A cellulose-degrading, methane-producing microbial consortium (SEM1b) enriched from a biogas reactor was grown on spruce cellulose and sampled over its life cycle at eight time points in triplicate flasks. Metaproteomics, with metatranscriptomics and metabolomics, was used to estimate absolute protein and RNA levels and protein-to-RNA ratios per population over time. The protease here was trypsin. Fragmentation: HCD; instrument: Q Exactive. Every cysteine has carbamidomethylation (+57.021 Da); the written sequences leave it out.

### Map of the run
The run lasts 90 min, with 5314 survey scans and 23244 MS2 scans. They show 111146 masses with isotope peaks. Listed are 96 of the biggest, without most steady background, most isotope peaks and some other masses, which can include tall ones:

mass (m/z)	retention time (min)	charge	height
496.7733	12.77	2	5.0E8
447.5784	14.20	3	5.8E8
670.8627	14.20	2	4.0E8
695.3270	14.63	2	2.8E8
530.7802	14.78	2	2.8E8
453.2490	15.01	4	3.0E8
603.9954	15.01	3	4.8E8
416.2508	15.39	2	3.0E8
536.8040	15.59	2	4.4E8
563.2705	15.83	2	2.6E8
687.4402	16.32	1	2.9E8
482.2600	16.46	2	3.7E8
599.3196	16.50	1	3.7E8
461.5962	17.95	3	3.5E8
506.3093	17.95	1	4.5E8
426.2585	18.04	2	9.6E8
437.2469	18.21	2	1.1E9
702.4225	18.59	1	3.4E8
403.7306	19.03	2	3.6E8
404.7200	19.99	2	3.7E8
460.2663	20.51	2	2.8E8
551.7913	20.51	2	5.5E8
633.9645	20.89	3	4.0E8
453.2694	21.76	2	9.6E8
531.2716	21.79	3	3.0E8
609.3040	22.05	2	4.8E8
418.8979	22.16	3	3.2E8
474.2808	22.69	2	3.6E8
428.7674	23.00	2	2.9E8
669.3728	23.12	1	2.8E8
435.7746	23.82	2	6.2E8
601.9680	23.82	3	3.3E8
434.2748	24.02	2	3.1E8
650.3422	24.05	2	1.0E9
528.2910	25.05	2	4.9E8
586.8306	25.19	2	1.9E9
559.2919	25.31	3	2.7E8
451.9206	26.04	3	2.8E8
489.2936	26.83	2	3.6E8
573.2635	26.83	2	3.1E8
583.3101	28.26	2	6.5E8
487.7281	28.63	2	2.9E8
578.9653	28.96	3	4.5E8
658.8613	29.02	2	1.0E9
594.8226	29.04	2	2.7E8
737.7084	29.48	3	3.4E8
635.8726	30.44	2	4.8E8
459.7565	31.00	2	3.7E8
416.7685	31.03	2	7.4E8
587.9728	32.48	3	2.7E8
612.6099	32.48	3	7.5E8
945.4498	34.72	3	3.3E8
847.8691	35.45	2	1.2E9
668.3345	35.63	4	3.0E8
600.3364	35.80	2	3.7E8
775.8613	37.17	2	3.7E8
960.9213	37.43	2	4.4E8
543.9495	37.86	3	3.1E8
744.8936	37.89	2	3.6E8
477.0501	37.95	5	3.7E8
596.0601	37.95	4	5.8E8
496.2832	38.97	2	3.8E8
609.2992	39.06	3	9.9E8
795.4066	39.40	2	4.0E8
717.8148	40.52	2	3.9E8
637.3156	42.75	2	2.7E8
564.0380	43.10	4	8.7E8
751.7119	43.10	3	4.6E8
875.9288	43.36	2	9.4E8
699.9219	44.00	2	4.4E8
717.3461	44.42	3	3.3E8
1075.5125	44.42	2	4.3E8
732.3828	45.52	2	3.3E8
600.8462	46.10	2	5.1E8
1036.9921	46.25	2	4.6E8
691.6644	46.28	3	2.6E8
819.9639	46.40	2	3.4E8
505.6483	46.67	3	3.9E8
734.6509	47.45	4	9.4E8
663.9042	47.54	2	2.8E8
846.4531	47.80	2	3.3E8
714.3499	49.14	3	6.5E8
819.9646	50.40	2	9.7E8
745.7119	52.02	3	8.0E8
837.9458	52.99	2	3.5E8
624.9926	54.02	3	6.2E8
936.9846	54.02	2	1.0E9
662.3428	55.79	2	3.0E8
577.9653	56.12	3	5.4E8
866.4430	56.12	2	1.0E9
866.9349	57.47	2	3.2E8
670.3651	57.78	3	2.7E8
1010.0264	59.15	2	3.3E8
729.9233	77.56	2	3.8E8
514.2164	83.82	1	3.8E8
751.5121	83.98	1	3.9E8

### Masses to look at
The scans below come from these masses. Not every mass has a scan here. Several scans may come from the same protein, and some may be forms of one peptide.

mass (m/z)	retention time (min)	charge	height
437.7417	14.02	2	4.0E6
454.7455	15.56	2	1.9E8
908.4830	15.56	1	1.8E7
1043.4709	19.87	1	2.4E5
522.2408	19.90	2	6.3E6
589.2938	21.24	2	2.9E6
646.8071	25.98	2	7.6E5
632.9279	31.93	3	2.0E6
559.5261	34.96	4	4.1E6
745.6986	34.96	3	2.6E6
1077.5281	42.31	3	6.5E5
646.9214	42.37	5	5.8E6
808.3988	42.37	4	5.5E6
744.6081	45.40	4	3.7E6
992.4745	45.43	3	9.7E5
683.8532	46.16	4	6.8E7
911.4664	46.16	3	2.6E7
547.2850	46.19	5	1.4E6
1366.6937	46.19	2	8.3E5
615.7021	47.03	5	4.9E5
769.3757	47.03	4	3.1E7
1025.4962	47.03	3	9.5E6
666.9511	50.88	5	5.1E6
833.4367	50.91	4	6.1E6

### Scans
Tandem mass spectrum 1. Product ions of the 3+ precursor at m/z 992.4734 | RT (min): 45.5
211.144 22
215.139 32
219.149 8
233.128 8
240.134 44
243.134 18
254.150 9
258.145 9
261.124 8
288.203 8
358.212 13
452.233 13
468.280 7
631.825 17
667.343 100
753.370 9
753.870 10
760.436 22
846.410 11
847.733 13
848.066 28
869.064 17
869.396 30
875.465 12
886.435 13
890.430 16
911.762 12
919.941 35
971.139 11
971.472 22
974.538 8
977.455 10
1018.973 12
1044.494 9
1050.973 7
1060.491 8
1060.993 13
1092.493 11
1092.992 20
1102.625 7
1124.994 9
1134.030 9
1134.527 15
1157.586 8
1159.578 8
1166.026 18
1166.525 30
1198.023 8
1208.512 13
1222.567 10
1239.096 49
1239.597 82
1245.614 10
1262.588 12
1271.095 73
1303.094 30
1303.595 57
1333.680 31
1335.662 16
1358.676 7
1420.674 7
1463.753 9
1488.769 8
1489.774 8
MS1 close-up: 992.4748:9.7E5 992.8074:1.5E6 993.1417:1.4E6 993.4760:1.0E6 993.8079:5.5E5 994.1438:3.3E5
Interpreted peaks: y9^2+ 452.233, y12^2+ +PYV 631.825, y13 +A 1333.680, y13^2+ 667.343, y15^2+ +GD 753.370, y16^2+ +W 846.410, y17^2+ +F 919.941, y18^2+ +D 977.455, y19^2+ +M[Oxidation] 1050.973, y21^2+ +FM[Oxidation] 1198.023, y23^2+ +PL 1303.094, y23^3+ 869.064, y24^3+ +K 911.762, b2 +LE 243.134, b4 +KP 468.280, b7 +LFM[Oxidation] 875.465, y9-NH3 886.435, y12-NH3 1245.614, y19-CH4SO^2+ 1018.973, y21-CH4SO^2+ 1166.026, y23-CH4SO^2+ 1271.095, a2 215.139, parent-CH4SO^3+ 971.139, internal-PLF 358.212, y15^2+ 13C 753.870, y23^3+ 13C 869.396, parent-CH4SO^3+ 13C 971.472, y21-CH4SO^2+ 13C 1166.525, y23^2+ 13C 1303.595
Peptide: LEKPLFM[Oxidation]M[Oxidation]DFWGDAPYVGGCIAGGRR, probable
Protein: Fe-S oxidoreductase (COPRO5265_1239, B5Y9U8, Coprothermobacter proteolyticus)

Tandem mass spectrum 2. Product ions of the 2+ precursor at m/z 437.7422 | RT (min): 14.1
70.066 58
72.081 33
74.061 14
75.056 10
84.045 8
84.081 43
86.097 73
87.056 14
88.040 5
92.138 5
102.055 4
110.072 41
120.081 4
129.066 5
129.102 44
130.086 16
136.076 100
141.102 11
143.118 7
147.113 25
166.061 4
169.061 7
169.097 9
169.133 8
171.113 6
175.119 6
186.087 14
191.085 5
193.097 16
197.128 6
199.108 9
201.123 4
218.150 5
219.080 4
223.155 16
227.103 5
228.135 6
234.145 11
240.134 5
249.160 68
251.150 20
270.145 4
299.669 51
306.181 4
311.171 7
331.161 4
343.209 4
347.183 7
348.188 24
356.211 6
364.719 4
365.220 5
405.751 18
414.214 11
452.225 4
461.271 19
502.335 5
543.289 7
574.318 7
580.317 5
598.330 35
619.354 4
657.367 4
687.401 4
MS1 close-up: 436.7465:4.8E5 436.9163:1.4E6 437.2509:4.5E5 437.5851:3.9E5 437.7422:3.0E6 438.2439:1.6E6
Interpreted peaks: y1 +K 147.113, y2 +S 234.145, y3 +N 348.188, y4 +I 461.271, y5 +H 598.330, y5^2+ 299.669, y6^2+ +I 356.211, b3 +YIH 414.214, y1-H2O 129.102, y1-NH3 130.086, y3-NH3 331.161, y5-H2O 580.317, a2 249.160, internal-IH-CO 223.155, internal-IN 228.135, internal-IH 251.150, internal-HINS 452.225, K-NH3 immonium 84.081, L/I immonium 86.097, N immonium 87.056, H immonium 110.072, Y immonium 136.076
Peptide: YIHINSK, confident
Protein: Fe-S oxidoreductase (COPRO5265_1239, B5Y9U8, Coprothermobacter proteolyticus)

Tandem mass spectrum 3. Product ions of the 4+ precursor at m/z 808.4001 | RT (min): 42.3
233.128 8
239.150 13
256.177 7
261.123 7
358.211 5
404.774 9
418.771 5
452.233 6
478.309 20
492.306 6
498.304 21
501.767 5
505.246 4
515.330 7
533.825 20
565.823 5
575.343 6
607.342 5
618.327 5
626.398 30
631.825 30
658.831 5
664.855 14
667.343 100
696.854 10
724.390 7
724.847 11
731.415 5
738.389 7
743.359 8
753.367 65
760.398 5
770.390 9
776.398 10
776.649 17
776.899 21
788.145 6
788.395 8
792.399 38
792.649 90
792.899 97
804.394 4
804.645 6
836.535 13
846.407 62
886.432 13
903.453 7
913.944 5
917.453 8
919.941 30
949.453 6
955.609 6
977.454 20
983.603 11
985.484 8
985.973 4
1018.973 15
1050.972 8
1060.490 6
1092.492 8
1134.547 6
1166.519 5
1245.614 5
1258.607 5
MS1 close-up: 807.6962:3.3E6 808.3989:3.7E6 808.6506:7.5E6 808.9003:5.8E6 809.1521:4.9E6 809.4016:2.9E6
Compared with scan 1, this peptide measures about 255.17 Da heavier. The peaks in common include scan 1's y9^2+, y12^2+, y13^2+, y15^2+, y16^2+, y17^2+, y18^2+ and y19^2+. Shifted by that mass: scan 1's b2 to 498.304 (b4 here).
Interpreted peaks: y9 903.453, y9^2+ 452.233, y10^2+ +V 501.767, y12^2+ +PY 631.825, y13^2+ +A 667.343, y15^2+ +GD 753.367, y16^2+ +W 846.407, y17^2+ +F 919.941, y18^2+ +D 977.454, y19^2+ +M[Oxidation] 1050.972, b2 +VR 256.177, b4 +LE 498.304, b5 +K 626.398, b7 +PL 836.535, b7^2+ 418.771, b8 +F 983.603, b8^2+ 492.306, b9^2+ +M[Oxidation] 565.823, b11^2+ +M[Oxidation]D 696.854, b12^2+ +F 770.390, b15^2+ +WGD 949.453, y9-NH3 886.432, y12-NH3 1245.614, y13-NH3^2+ 658.831, y19-CH4SO^2+ 1018.973, b2-NH3 239.150, a8 955.609, parent-CH4SO^4+ 792.399, internal-PY-CO 233.128, internal-PY 261.123, internal-PLF 358.211, internal-PLFM[Oxidation] 505.246, parent-CH4SO^4+ 13C 792.649, parent-CH4SO^4+ 13C2 792.899
Peptide: VRLEKPLFM[Oxidation]M[Oxidation]DFWGDAPYVGGCIAGGRR, confident
Protein: Fe-S oxidoreductase (COPRO5265_1239, B5Y9U8, Coprothermobacter proteolyticus)

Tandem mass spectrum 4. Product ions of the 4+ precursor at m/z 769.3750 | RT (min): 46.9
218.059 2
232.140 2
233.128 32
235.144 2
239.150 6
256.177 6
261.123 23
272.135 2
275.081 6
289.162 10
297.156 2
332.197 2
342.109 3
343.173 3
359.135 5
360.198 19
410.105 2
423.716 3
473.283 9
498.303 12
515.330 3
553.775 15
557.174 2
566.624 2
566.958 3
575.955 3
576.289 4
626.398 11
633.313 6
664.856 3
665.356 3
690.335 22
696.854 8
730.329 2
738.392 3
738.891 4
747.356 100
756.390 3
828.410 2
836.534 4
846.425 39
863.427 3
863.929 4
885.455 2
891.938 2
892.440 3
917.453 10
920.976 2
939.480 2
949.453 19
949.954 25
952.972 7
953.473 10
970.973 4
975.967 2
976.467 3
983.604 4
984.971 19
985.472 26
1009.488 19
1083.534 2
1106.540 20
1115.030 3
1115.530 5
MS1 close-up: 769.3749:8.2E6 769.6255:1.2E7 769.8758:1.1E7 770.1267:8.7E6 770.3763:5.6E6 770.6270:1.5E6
Compared with scan 3, the neutral mass is about 156.10 Da lighter. Shared peaks include scan 3's b2, b4, b5, b7, b8, b11^2+ and b15^2+. Shifted by that mass, divided by the ion's charge: scan 3's y9 to 747.356 (y8 here), y10^2+ to 423.716 (y9^2+ here), y12^2+ to 553.775 (y11^2+ here).
Interpreted peaks: y2 +GR 232.140, y3 +G 289.162, y4 +A 360.198, y5 +I 473.283, y6 +C 633.313, y7 +G 690.335, y8 +G 747.356, y9 +V 846.425, y9^2+ 423.716, y10 +Y 1009.488, y11 +P 1106.540, y11^2+ 553.775, b2 +VR 256.177, b4 +LE 498.303, b5 +K 626.398, b7 +PL 836.534, b8 +F 983.604, b11^2+ +M[Oxidation]M[Oxidation]D 696.854, b13^2+ +FW 863.427, b13^3+ 575.955, b14^2+ +G 891.938, b15^2+ +D 949.453, b16^2+ +A 984.971, b18^2+ +PY 1115.030, y3-NH3 272.135, y4-NH3 343.173, y8-NH3 730.329, b2-NH3 239.150, b16-H2O^2+ 975.967, internal-GC 218.059, internal-PY-CO 233.128, internal-PY 261.123, internal-GGC 275.081, internal-WGD 359.135, internal-M[Oxidation]M[Oxidation]D 410.105, internal-FM[Oxidation]M[Oxidation]D 557.174, b13^3+ 13C 576.289, b13^2+ 13C 863.929, b14^2+ 13C 892.440, b15^2+ 13C 949.954, b16-H2O^2+ 13C 976.467, b16^2+ 13C 985.472, b18^2+ 13C 1115.530
Peptide: VRLEKPLFM[Oxidation]M[Oxidation]DFWGDAPYVGGCIAGGR, confident
Protein: Fe-S oxidoreductase (COPRO5265_1239, B5Y9U8, Coprothermobacter proteolyticus)

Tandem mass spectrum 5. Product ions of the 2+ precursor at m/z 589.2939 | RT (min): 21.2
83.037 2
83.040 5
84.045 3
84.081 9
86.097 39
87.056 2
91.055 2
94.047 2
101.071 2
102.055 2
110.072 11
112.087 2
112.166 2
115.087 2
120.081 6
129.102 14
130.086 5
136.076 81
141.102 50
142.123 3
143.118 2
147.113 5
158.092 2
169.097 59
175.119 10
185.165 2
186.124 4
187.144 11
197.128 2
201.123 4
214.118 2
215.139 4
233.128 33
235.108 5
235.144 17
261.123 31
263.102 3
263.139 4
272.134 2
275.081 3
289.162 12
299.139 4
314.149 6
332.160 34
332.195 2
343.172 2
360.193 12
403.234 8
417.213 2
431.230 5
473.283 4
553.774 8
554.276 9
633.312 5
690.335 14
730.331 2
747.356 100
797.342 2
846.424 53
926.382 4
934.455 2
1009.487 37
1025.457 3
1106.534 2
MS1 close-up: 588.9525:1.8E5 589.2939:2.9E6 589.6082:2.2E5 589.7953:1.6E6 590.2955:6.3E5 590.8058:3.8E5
Relative to scan 4, this peptide measures about 1896.90 Da lighter. Recurring here: that scan's y5, y6, y7, y8, y9, y10, y11 and y11^2+.
Interpreted peaks: y1 +R 175.119, y3 +GG 289.162, y5 +IA 473.283, y6 +C 633.312, y7 +G 690.335, y8 +G 747.356, y9 +V 846.424, y10 +Y 1009.487, y11 +P 1106.534, y11^2+ 553.774, b2 +AP 169.097, b3 +Y 332.160, b4 +V 431.230, y1-NH3 158.092, y3-NH3 272.134, y4-NH3 343.172, y8-NH3 730.331, b3-H2O 314.149, a2 141.102, a4 403.234, internal-VGG 214.118, internal-PY-CO 233.128, internal-YV-CO 235.144, internal-PY 261.123, internal-YV 263.139, internal-GGC 275.081, internal-PYV 360.193, internal-PYVG 417.213, L/I immonium 86.097, R-NH3 immonium 112.087, Y immonium 136.076, y11^2+ 13C 554.276
Peptide: APYVGGCIAGGR, confident
Protein: Fe-S oxidoreductase (COPRO5265_1239, B5Y9U8, Coprothermobacter proteolyticus)

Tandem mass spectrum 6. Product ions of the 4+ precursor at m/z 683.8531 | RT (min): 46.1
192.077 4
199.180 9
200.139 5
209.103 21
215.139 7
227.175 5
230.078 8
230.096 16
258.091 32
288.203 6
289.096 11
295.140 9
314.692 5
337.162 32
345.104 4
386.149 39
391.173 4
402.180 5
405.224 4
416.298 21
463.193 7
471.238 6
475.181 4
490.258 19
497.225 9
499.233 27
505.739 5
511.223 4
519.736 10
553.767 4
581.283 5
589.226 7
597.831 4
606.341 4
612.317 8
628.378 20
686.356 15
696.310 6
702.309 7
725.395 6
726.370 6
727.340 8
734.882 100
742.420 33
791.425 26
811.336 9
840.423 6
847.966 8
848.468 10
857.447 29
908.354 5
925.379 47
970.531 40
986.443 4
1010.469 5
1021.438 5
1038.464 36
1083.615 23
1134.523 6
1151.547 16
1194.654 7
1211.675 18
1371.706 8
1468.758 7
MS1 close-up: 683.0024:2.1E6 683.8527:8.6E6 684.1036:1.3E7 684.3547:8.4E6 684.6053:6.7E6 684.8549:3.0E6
Interpreted peaks: y2 +LR 288.203, y3 +K 416.298, y5 +PD 628.378, y5^2+ 314.692, y6 +N 742.420, y7 +D 857.447, y8 +I 970.531, y9 +I 1083.615, y10 +Q 1211.675, y10^2+ 606.341, y11 +C 1371.706, y11^2+ 686.356, y12 +P 1468.758, y12^2+ 734.882, y12^3+ 490.258, y13^2+ +L 791.425, y14^2+ +L 847.966, b2 +AH 209.103, b3 +Q 337.162, b5 +PF 581.283, b6 +D 696.310, b7 +D 811.336, b8 +N 925.379, b8^2+ 463.193, b9 +L 1038.464, b9^2+ 519.736, b10 +L 1151.547, y3-NH3^2+ 200.139, y6-NH3 725.395, y7-NH3 840.423, y10-NH3 1194.654, y10-NH3^2+ 597.831, y12-NH3^2+ 726.370, b8-NH3 908.354, b9-NH3 1021.438, b9-NH3^2+ 511.223, b10-NH3 1134.523, a9 1010.469, internal-LL-CO 199.180, internal-LL 227.175, internal-DN 230.078, internal-PC-CO 230.096, internal-PC 258.091, internal-CQ 289.096, internal-DDN 345.104, internal-PCQ 386.149, internal-CQI 402.180, internal-PFDD 475.181, internal-LPCQ 499.233, internal-PFDDN 589.226, internal-PCQII 612.317, internal-PFDDNL 702.309, internal-PCQIID 727.340, y14^2+ 13C 848.468
Peptide: AHQPFDDNLLLPCQIIDNPDKLR, confident
Protein: Fe-S oxidoreductase (COPRO5265_1239, B5Y9U8, Coprothermobacter proteolyticus)

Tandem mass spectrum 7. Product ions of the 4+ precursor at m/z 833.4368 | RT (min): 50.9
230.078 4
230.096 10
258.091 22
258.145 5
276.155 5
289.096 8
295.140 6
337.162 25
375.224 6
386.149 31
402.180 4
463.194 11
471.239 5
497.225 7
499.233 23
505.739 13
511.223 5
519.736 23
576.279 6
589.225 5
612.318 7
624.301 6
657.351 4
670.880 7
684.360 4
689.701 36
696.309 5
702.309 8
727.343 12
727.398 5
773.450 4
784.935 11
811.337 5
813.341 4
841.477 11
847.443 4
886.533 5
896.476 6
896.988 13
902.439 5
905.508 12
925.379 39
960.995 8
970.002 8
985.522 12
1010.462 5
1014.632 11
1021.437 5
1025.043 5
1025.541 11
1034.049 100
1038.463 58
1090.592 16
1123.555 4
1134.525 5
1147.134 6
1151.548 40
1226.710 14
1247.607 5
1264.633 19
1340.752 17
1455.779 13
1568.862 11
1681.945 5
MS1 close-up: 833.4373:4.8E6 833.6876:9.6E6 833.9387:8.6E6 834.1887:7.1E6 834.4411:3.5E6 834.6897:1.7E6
Against scan 6, the neutral mass is about 598.33 Da heavier. Recurring here: that scan's b3, b6, b7, b8, b8^2+, b9, b9^2+ and b10. Moved by the same mass: that scan's y2 to 886.533 (y7 here), y3 to 1014.632 (y8 here), y5 to 1226.710 (y10 here), y6 to 1340.752 (y11 here), y7 to 1455.779 (y12 here).
Interpreted peaks: y2 +EK 276.155, y3 +V 375.224, y6 +REI 773.450, y7 +L 886.533, y8 +K 1014.632, y10 +PD 1226.710, y11 +N 1340.752, y11^2+ 670.880, y12 +D 1455.779, y13 +I 1568.862, y13^2+ 784.935, y14 +I 1681.945, y14^2+ 841.477, y15^2+ +Q 905.508, y16^2+ +C 985.522, y16^3+ 657.351, y17^2+ +P 1034.049, y17^3+ 689.701, y18^2+ +L 1090.592, y18^3+ 727.398, y19^2+ +L 1147.134, b3 +AHQ 337.162, b6 +PFD 696.309, b7 +D 811.337, b8 +N 925.379, b8^2+ 463.194, b9 +L 1038.463, b9^2+ 519.736, b10 +L 1151.548, b10^2+ 576.279, b11 +L 1264.633, y2-H2O 258.145, y15-NH3^2+ 896.988, y17-H2O^2+ 1025.043, y17-NH3^2+ 1025.541, b9-NH3 1021.437, b9-NH3^2+ 511.223, b10-NH3 1134.525, b11-NH3 1247.607, b11-NH3^2+ 624.301, a9 1010.462, a10 1123.555, internal-DN 230.078, internal-PC-CO 230.096, internal-PC 258.091, internal-CQ 289.096, internal-PCQ 386.149, internal-CQI 402.180, internal-LPCQ 499.233, internal-PFDDN 589.225, internal-PCQII 612.318, internal-PFDDNL 702.309, internal-PCQIID 727.343
Peptide: AHQPFDDNLLLPCQIIDNPDKLREIVEK, confident
Protein: Fe-S oxidoreductase (COPRO5265_1239, B5Y9U8, Coprothermobacter proteolyticus)

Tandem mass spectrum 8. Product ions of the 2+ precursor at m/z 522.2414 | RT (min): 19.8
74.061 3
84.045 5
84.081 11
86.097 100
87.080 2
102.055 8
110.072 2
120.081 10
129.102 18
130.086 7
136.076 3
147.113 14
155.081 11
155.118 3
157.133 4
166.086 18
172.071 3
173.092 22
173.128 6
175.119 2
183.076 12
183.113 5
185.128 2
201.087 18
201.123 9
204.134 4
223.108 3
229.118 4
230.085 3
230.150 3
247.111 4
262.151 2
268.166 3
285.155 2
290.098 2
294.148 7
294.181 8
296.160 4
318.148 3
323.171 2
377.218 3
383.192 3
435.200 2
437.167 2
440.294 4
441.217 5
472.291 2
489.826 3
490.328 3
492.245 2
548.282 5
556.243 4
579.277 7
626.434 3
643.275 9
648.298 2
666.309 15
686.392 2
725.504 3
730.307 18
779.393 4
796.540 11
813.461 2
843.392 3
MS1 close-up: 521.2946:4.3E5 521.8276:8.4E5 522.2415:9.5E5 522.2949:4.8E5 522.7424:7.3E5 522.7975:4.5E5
Interpreted peaks: y1 +K 147.113, y2 +M[Oxidation] 294.148, y3 +F 441.217, y4 +D 556.243, y5 +S 643.275, y6 +S 730.307, y7 +L 843.392, b2 +EA 201.087, y1-H2O 129.102, y1-NH3 130.086, y2-CH4SO 230.150, y3-CH4SO 377.218, y4-CH4SO 492.245, y5-CH4SO 579.277, y6-CH4SO 666.309, y7-CH4SO 779.393, b2-H2O 183.076, b3-H2O 296.160, b4-H2O 383.192, a1 102.055, a2 173.092, internal-AL-CO 157.133, internal-LS-CO 173.128, internal-LS-H2O 183.113, internal-AL 185.128, internal-LS 201.123, internal-SSD 290.098, internal-SSDF 437.167, E-H2O immonium 84.045, K-NH3 immonium 84.081, L/I immonium 86.097, F immonium 120.081
Peptide: EALSSDFM[Oxidation]K, confident
Protein: Fe-S oxidoreductase (COPRO5265_1239, B5Y9U8, Coprothermobacter proteolyticus)

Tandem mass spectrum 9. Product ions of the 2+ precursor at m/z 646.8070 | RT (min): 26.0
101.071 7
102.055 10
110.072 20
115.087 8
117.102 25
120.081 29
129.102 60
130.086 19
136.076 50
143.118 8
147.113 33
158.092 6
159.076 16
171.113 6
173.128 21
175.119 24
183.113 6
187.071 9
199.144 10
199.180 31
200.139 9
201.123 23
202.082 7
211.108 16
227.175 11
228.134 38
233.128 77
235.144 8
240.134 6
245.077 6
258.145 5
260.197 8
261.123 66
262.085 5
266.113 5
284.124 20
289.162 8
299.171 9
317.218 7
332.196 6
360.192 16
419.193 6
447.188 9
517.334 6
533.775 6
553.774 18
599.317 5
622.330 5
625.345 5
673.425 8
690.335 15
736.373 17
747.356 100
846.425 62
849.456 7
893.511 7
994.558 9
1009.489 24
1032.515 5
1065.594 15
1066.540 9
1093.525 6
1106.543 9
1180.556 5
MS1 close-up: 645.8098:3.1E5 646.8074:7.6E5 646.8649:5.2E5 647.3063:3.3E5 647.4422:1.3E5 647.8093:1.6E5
Against scan 5, the neutral mass is about 115.03 Da heavier. Recurring here: scan 5's y1, y3, y7, y8, y9, y10, y11 and y11^2+. Moved by the same mass: that scan's b2 to 284.124 (b3 here), b3 to 447.188 (b4 here).
Interpreted peaks: y1 +R 175.119, y3 +GG 289.162, y7 690.335, y8 +G 747.356, y9 +V 846.425, y10 +Y 1009.489, y11 +P 1106.543, y11^2+ 553.774, b2 +DA 187.071, b3 +P 284.124, b4 +Y 447.188, y1-NH3 158.092, b3-H2O 266.113, a2 159.076, a4 419.193, internal-IAGG 299.171, internal-PYV 360.192, Y immonium 136.076
Peptide: DAPYVGGCIAGGR, confident
Protein: Fe-S oxidoreductase (COPRO5265_1239, B5Y9U8, Coprothermobacter proteolyticus)

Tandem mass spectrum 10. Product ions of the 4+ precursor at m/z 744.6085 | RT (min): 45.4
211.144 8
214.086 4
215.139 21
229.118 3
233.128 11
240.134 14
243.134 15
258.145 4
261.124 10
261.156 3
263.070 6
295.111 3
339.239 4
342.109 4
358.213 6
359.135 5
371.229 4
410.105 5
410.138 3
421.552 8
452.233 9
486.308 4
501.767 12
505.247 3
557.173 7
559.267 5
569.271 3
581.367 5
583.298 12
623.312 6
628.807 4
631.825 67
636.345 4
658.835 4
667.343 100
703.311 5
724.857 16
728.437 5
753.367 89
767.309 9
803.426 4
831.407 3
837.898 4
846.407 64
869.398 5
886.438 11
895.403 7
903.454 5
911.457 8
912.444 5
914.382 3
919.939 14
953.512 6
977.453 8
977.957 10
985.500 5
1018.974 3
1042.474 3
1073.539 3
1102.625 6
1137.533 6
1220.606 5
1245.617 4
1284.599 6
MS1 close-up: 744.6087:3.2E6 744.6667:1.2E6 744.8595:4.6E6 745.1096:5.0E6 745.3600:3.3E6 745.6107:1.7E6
The same neutral mass as scan 1, in a different charge state and at about the same time. Recurring here: that scan's b2, y9^2+, y12^2+, y13^2+, y15^2+, y16^2+, y17^2+ and y18^2+.
Interpreted peaks: y9 903.454, y9^2+ 452.233, y10^2+ +V 501.767, y11^2+ +Y 583.298, y12^2+ +P 631.825, y12^3+ 421.552, y13^2+ +A 667.343, y14^2+ +D 724.857, y15^2+ +G 753.367, y16^2+ +W 846.407, y17^2+ +F 919.939, y18^2+ +D 977.453, b2 +LE 243.134, b3 +K 371.229, b5 +PL 581.367, b6 +F 728.437, b9 +M[Oxidation]M[Oxidation]D 1137.533, b9^2+ 569.271, b10 +F 1284.599, y9-NH3 886.438, y10-NH3 985.500, y12-NH3 1245.617, y12-NH3^2+ 623.312, y13-NH3^2+ 658.835, y16-NH3^2+ 837.898, b9-CH4SO 1073.539, b10-CH4SO 1220.606, a2 215.139, internal-PL 211.144, internal-PY-CO 233.128, internal-EK-H2O 240.134, internal-EK 258.145, internal-PY 261.124, internal-M[Oxidation]D 263.070, internal-FM[Oxidation] 295.111, internal-KPL 339.239, internal-PLF 358.213, internal-WGD 359.135, internal-M[Oxidation]M[Oxidation]D 410.105, internal-M[Oxidation]DF 410.138, internal-KPLF 486.308, internal-PLFM[Oxidation] 505.247, internal-FM[Oxidation]M[Oxidation]D 557.173, internal-PLFM[Oxidation]M[Oxidation]D 767.309, y18^2+ 13C 977.957
Peptide: LEKPLFM[Oxidation]M[Oxidation]DFWGDAPYVGGCIAGGRR, confident
Protein: Fe-S oxidoreductase (COPRO5265_1239, B5Y9U8, Coprothermobacter proteolyticus)

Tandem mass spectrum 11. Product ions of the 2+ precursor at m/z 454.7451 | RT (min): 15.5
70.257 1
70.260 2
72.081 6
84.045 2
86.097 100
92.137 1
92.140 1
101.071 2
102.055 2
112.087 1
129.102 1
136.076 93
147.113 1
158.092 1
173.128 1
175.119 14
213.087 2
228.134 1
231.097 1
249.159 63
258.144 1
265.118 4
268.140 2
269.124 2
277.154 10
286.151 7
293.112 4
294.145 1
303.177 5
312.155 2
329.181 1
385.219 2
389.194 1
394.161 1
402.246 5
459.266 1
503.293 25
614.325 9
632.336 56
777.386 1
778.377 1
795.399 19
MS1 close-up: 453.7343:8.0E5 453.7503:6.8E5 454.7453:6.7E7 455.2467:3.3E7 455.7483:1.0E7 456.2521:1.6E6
Interpreted peaks: y1 +R 175.119, y2 +Q 303.177, y3 +V 402.246, y4 +T 503.293, y5 +E 632.336, y6 +Y 795.399, b2 +LY 277.154, y1-NH3 158.092, y2-NH3 286.151, y3-NH3 385.219, y5-H2O 614.325, y6-H2O 777.386, y6-NH3 778.377, y6-H2O^2+ 389.194, a2 249.159, internal-ET-H2O 213.087, internal-VQ 228.134, internal-ET 231.097, internal-YE-CO 265.118, internal-YE 293.112, internal-TVQ 329.181, internal-YET 394.161, V immonium 72.081, E-H2O immonium 84.045, L/I immonium 86.097, Q immonium 101.071, E immonium 102.055, R-NH3 immonium 112.087, Y immonium 136.076
Peptide: LYETVQR, confident
Protein: Fe-S oxidoreductase (COPRO5265_1239, B5Y9U8, Coprothermobacter proteolyticus)

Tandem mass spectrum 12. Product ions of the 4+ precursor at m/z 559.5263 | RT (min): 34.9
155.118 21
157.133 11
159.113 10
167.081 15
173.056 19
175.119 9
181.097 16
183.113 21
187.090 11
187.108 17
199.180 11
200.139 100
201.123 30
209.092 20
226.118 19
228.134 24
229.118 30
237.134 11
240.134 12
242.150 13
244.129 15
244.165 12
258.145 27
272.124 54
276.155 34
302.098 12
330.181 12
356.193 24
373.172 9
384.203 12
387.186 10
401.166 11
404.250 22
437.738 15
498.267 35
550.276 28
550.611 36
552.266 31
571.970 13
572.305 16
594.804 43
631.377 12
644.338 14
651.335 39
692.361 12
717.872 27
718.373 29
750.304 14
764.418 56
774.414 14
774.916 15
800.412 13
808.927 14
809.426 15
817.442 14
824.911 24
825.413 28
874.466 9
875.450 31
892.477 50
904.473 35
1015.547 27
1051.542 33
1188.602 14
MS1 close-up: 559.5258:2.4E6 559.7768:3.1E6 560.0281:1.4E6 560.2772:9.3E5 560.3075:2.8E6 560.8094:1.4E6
Interpreted peaks: y2 +EK 276.155, y3 +K 404.250, y5 +NI 631.377, b2 +GD 173.056, b3 +V 272.124, b4 +E 401.166, y2-H2O 258.145, a3 244.129, a4 373.172
Peptide: GDVEPCIFVHFSTDNIKEK, probable
Protein: Fe-S oxidoreductase (COPRO5265_1239, B5Y9U8, Coprothermobacter proteolyticus)
Likely co-fragmented peptide: NLQIVFEEK [z=2] - b2 228.134, b3 356.193, y4 552.266, y5 651.335, y6 764.418, y7 892.477

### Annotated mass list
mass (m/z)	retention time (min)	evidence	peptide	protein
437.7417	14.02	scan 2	YIHINSK	Fe-S oxidoreductase (B5Y9U8)
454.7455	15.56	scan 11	LYETVQR	Fe-S oxidoreductase (B5Y9U8)
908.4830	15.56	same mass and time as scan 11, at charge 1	LYETVQR	Fe-S oxidoreductase (B5Y9U8)
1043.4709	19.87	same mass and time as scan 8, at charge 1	EALSSDFM[Oxidation]K	Fe-S oxidoreductase (B5Y9U8)
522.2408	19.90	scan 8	EALSSDFM[Oxidation]K	Fe-S oxidoreductase (B5Y9U8)
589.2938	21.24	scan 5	APYVGGCIAGGR	Fe-S oxidoreductase (B5Y9U8)
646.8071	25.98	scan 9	DAPYVGGCIAGGR	Fe-S oxidoreductase (B5Y9U8)
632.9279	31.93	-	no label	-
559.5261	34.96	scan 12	GDVEPCIFVHFSTDNIKEK	Fe-S oxidoreductase (B5Y9U8)
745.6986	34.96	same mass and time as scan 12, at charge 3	GDVEPCIFVHFSTDNIKEK	Fe-S oxidoreductase (B5Y9U8)
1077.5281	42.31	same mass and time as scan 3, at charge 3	VRLEKPLFM[Oxidation]M[Oxidation]DFWGDAPYVGGCIAGGRR	Fe-S oxidoreductase (B5Y9U8)
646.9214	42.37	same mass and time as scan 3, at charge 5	VRLEKPLFM[Oxidation]M[Oxidation]DFWGDAPYVGGCIAGGRR	Fe-S oxidoreductase (B5Y9U8)
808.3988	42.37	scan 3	VRLEKPLFM[Oxidation]M[Oxidation]DFWGDAPYVGGCIAGGRR	Fe-S oxidoreductase (B5Y9U8)
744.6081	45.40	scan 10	LEKPLFM[Oxidation]M[Oxidation]DFWGDAPYVGGCIAGGRR	Fe-S oxidoreductase (B5Y9U8)
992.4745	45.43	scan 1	LEKPLFM[Oxidation]M[Oxidation]DFWGDAPYVGGCIAGGRR	Fe-S oxidoreductase (B5Y9U8)
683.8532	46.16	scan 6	AHQPFDDNLLLPCQIIDNPDKLR	Fe-S oxidoreductase (B5Y9U8)
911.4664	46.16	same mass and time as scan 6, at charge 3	AHQPFDDNLLLPCQIIDNPDKLR	Fe-S oxidoreductase (B5Y9U8)
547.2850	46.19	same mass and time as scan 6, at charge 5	AHQPFDDNLLLPCQIIDNPDKLR	Fe-S oxidoreductase (B5Y9U8)
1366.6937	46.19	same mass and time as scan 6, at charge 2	AHQPFDDNLLLPCQIIDNPDKLR	Fe-S oxidoreductase (B5Y9U8)
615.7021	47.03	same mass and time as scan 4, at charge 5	VRLEKPLFM[Oxidation]M[Oxidation]DFWGDAPYVGGCIAGGR	Fe-S oxidoreductase (B5Y9U8)
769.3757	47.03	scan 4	VRLEKPLFM[Oxidation]M[Oxidation]DFWGDAPYVGGCIAGGR	Fe-S oxidoreductase (B5Y9U8)
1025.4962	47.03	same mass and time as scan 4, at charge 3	VRLEKPLFM[Oxidation]M[Oxidation]DFWGDAPYVGGCIAGGR	Fe-S oxidoreductase (B5Y9U8)
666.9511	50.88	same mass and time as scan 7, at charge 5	AHQPFDDNLLLPCQIIDNPDKLREIVEK	Fe-S oxidoreductase (B5Y9U8)
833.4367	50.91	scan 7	AHQPFDDNLLLPCQIIDNPDKLREIVEK	Fe-S oxidoreductase (B5Y9U8)

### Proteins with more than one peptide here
- Scans 1, 2, 3, 4, 5, 6, 7, 8, 9, 10, 11 and 12: 11 peptides of Fe-S oxidoreductase (COPRO5265_1239, B5Y9U8, Coprothermobacter proteolyticus). These scans cover residues 300-360, 364-372 and 376-403 of its 477 residues.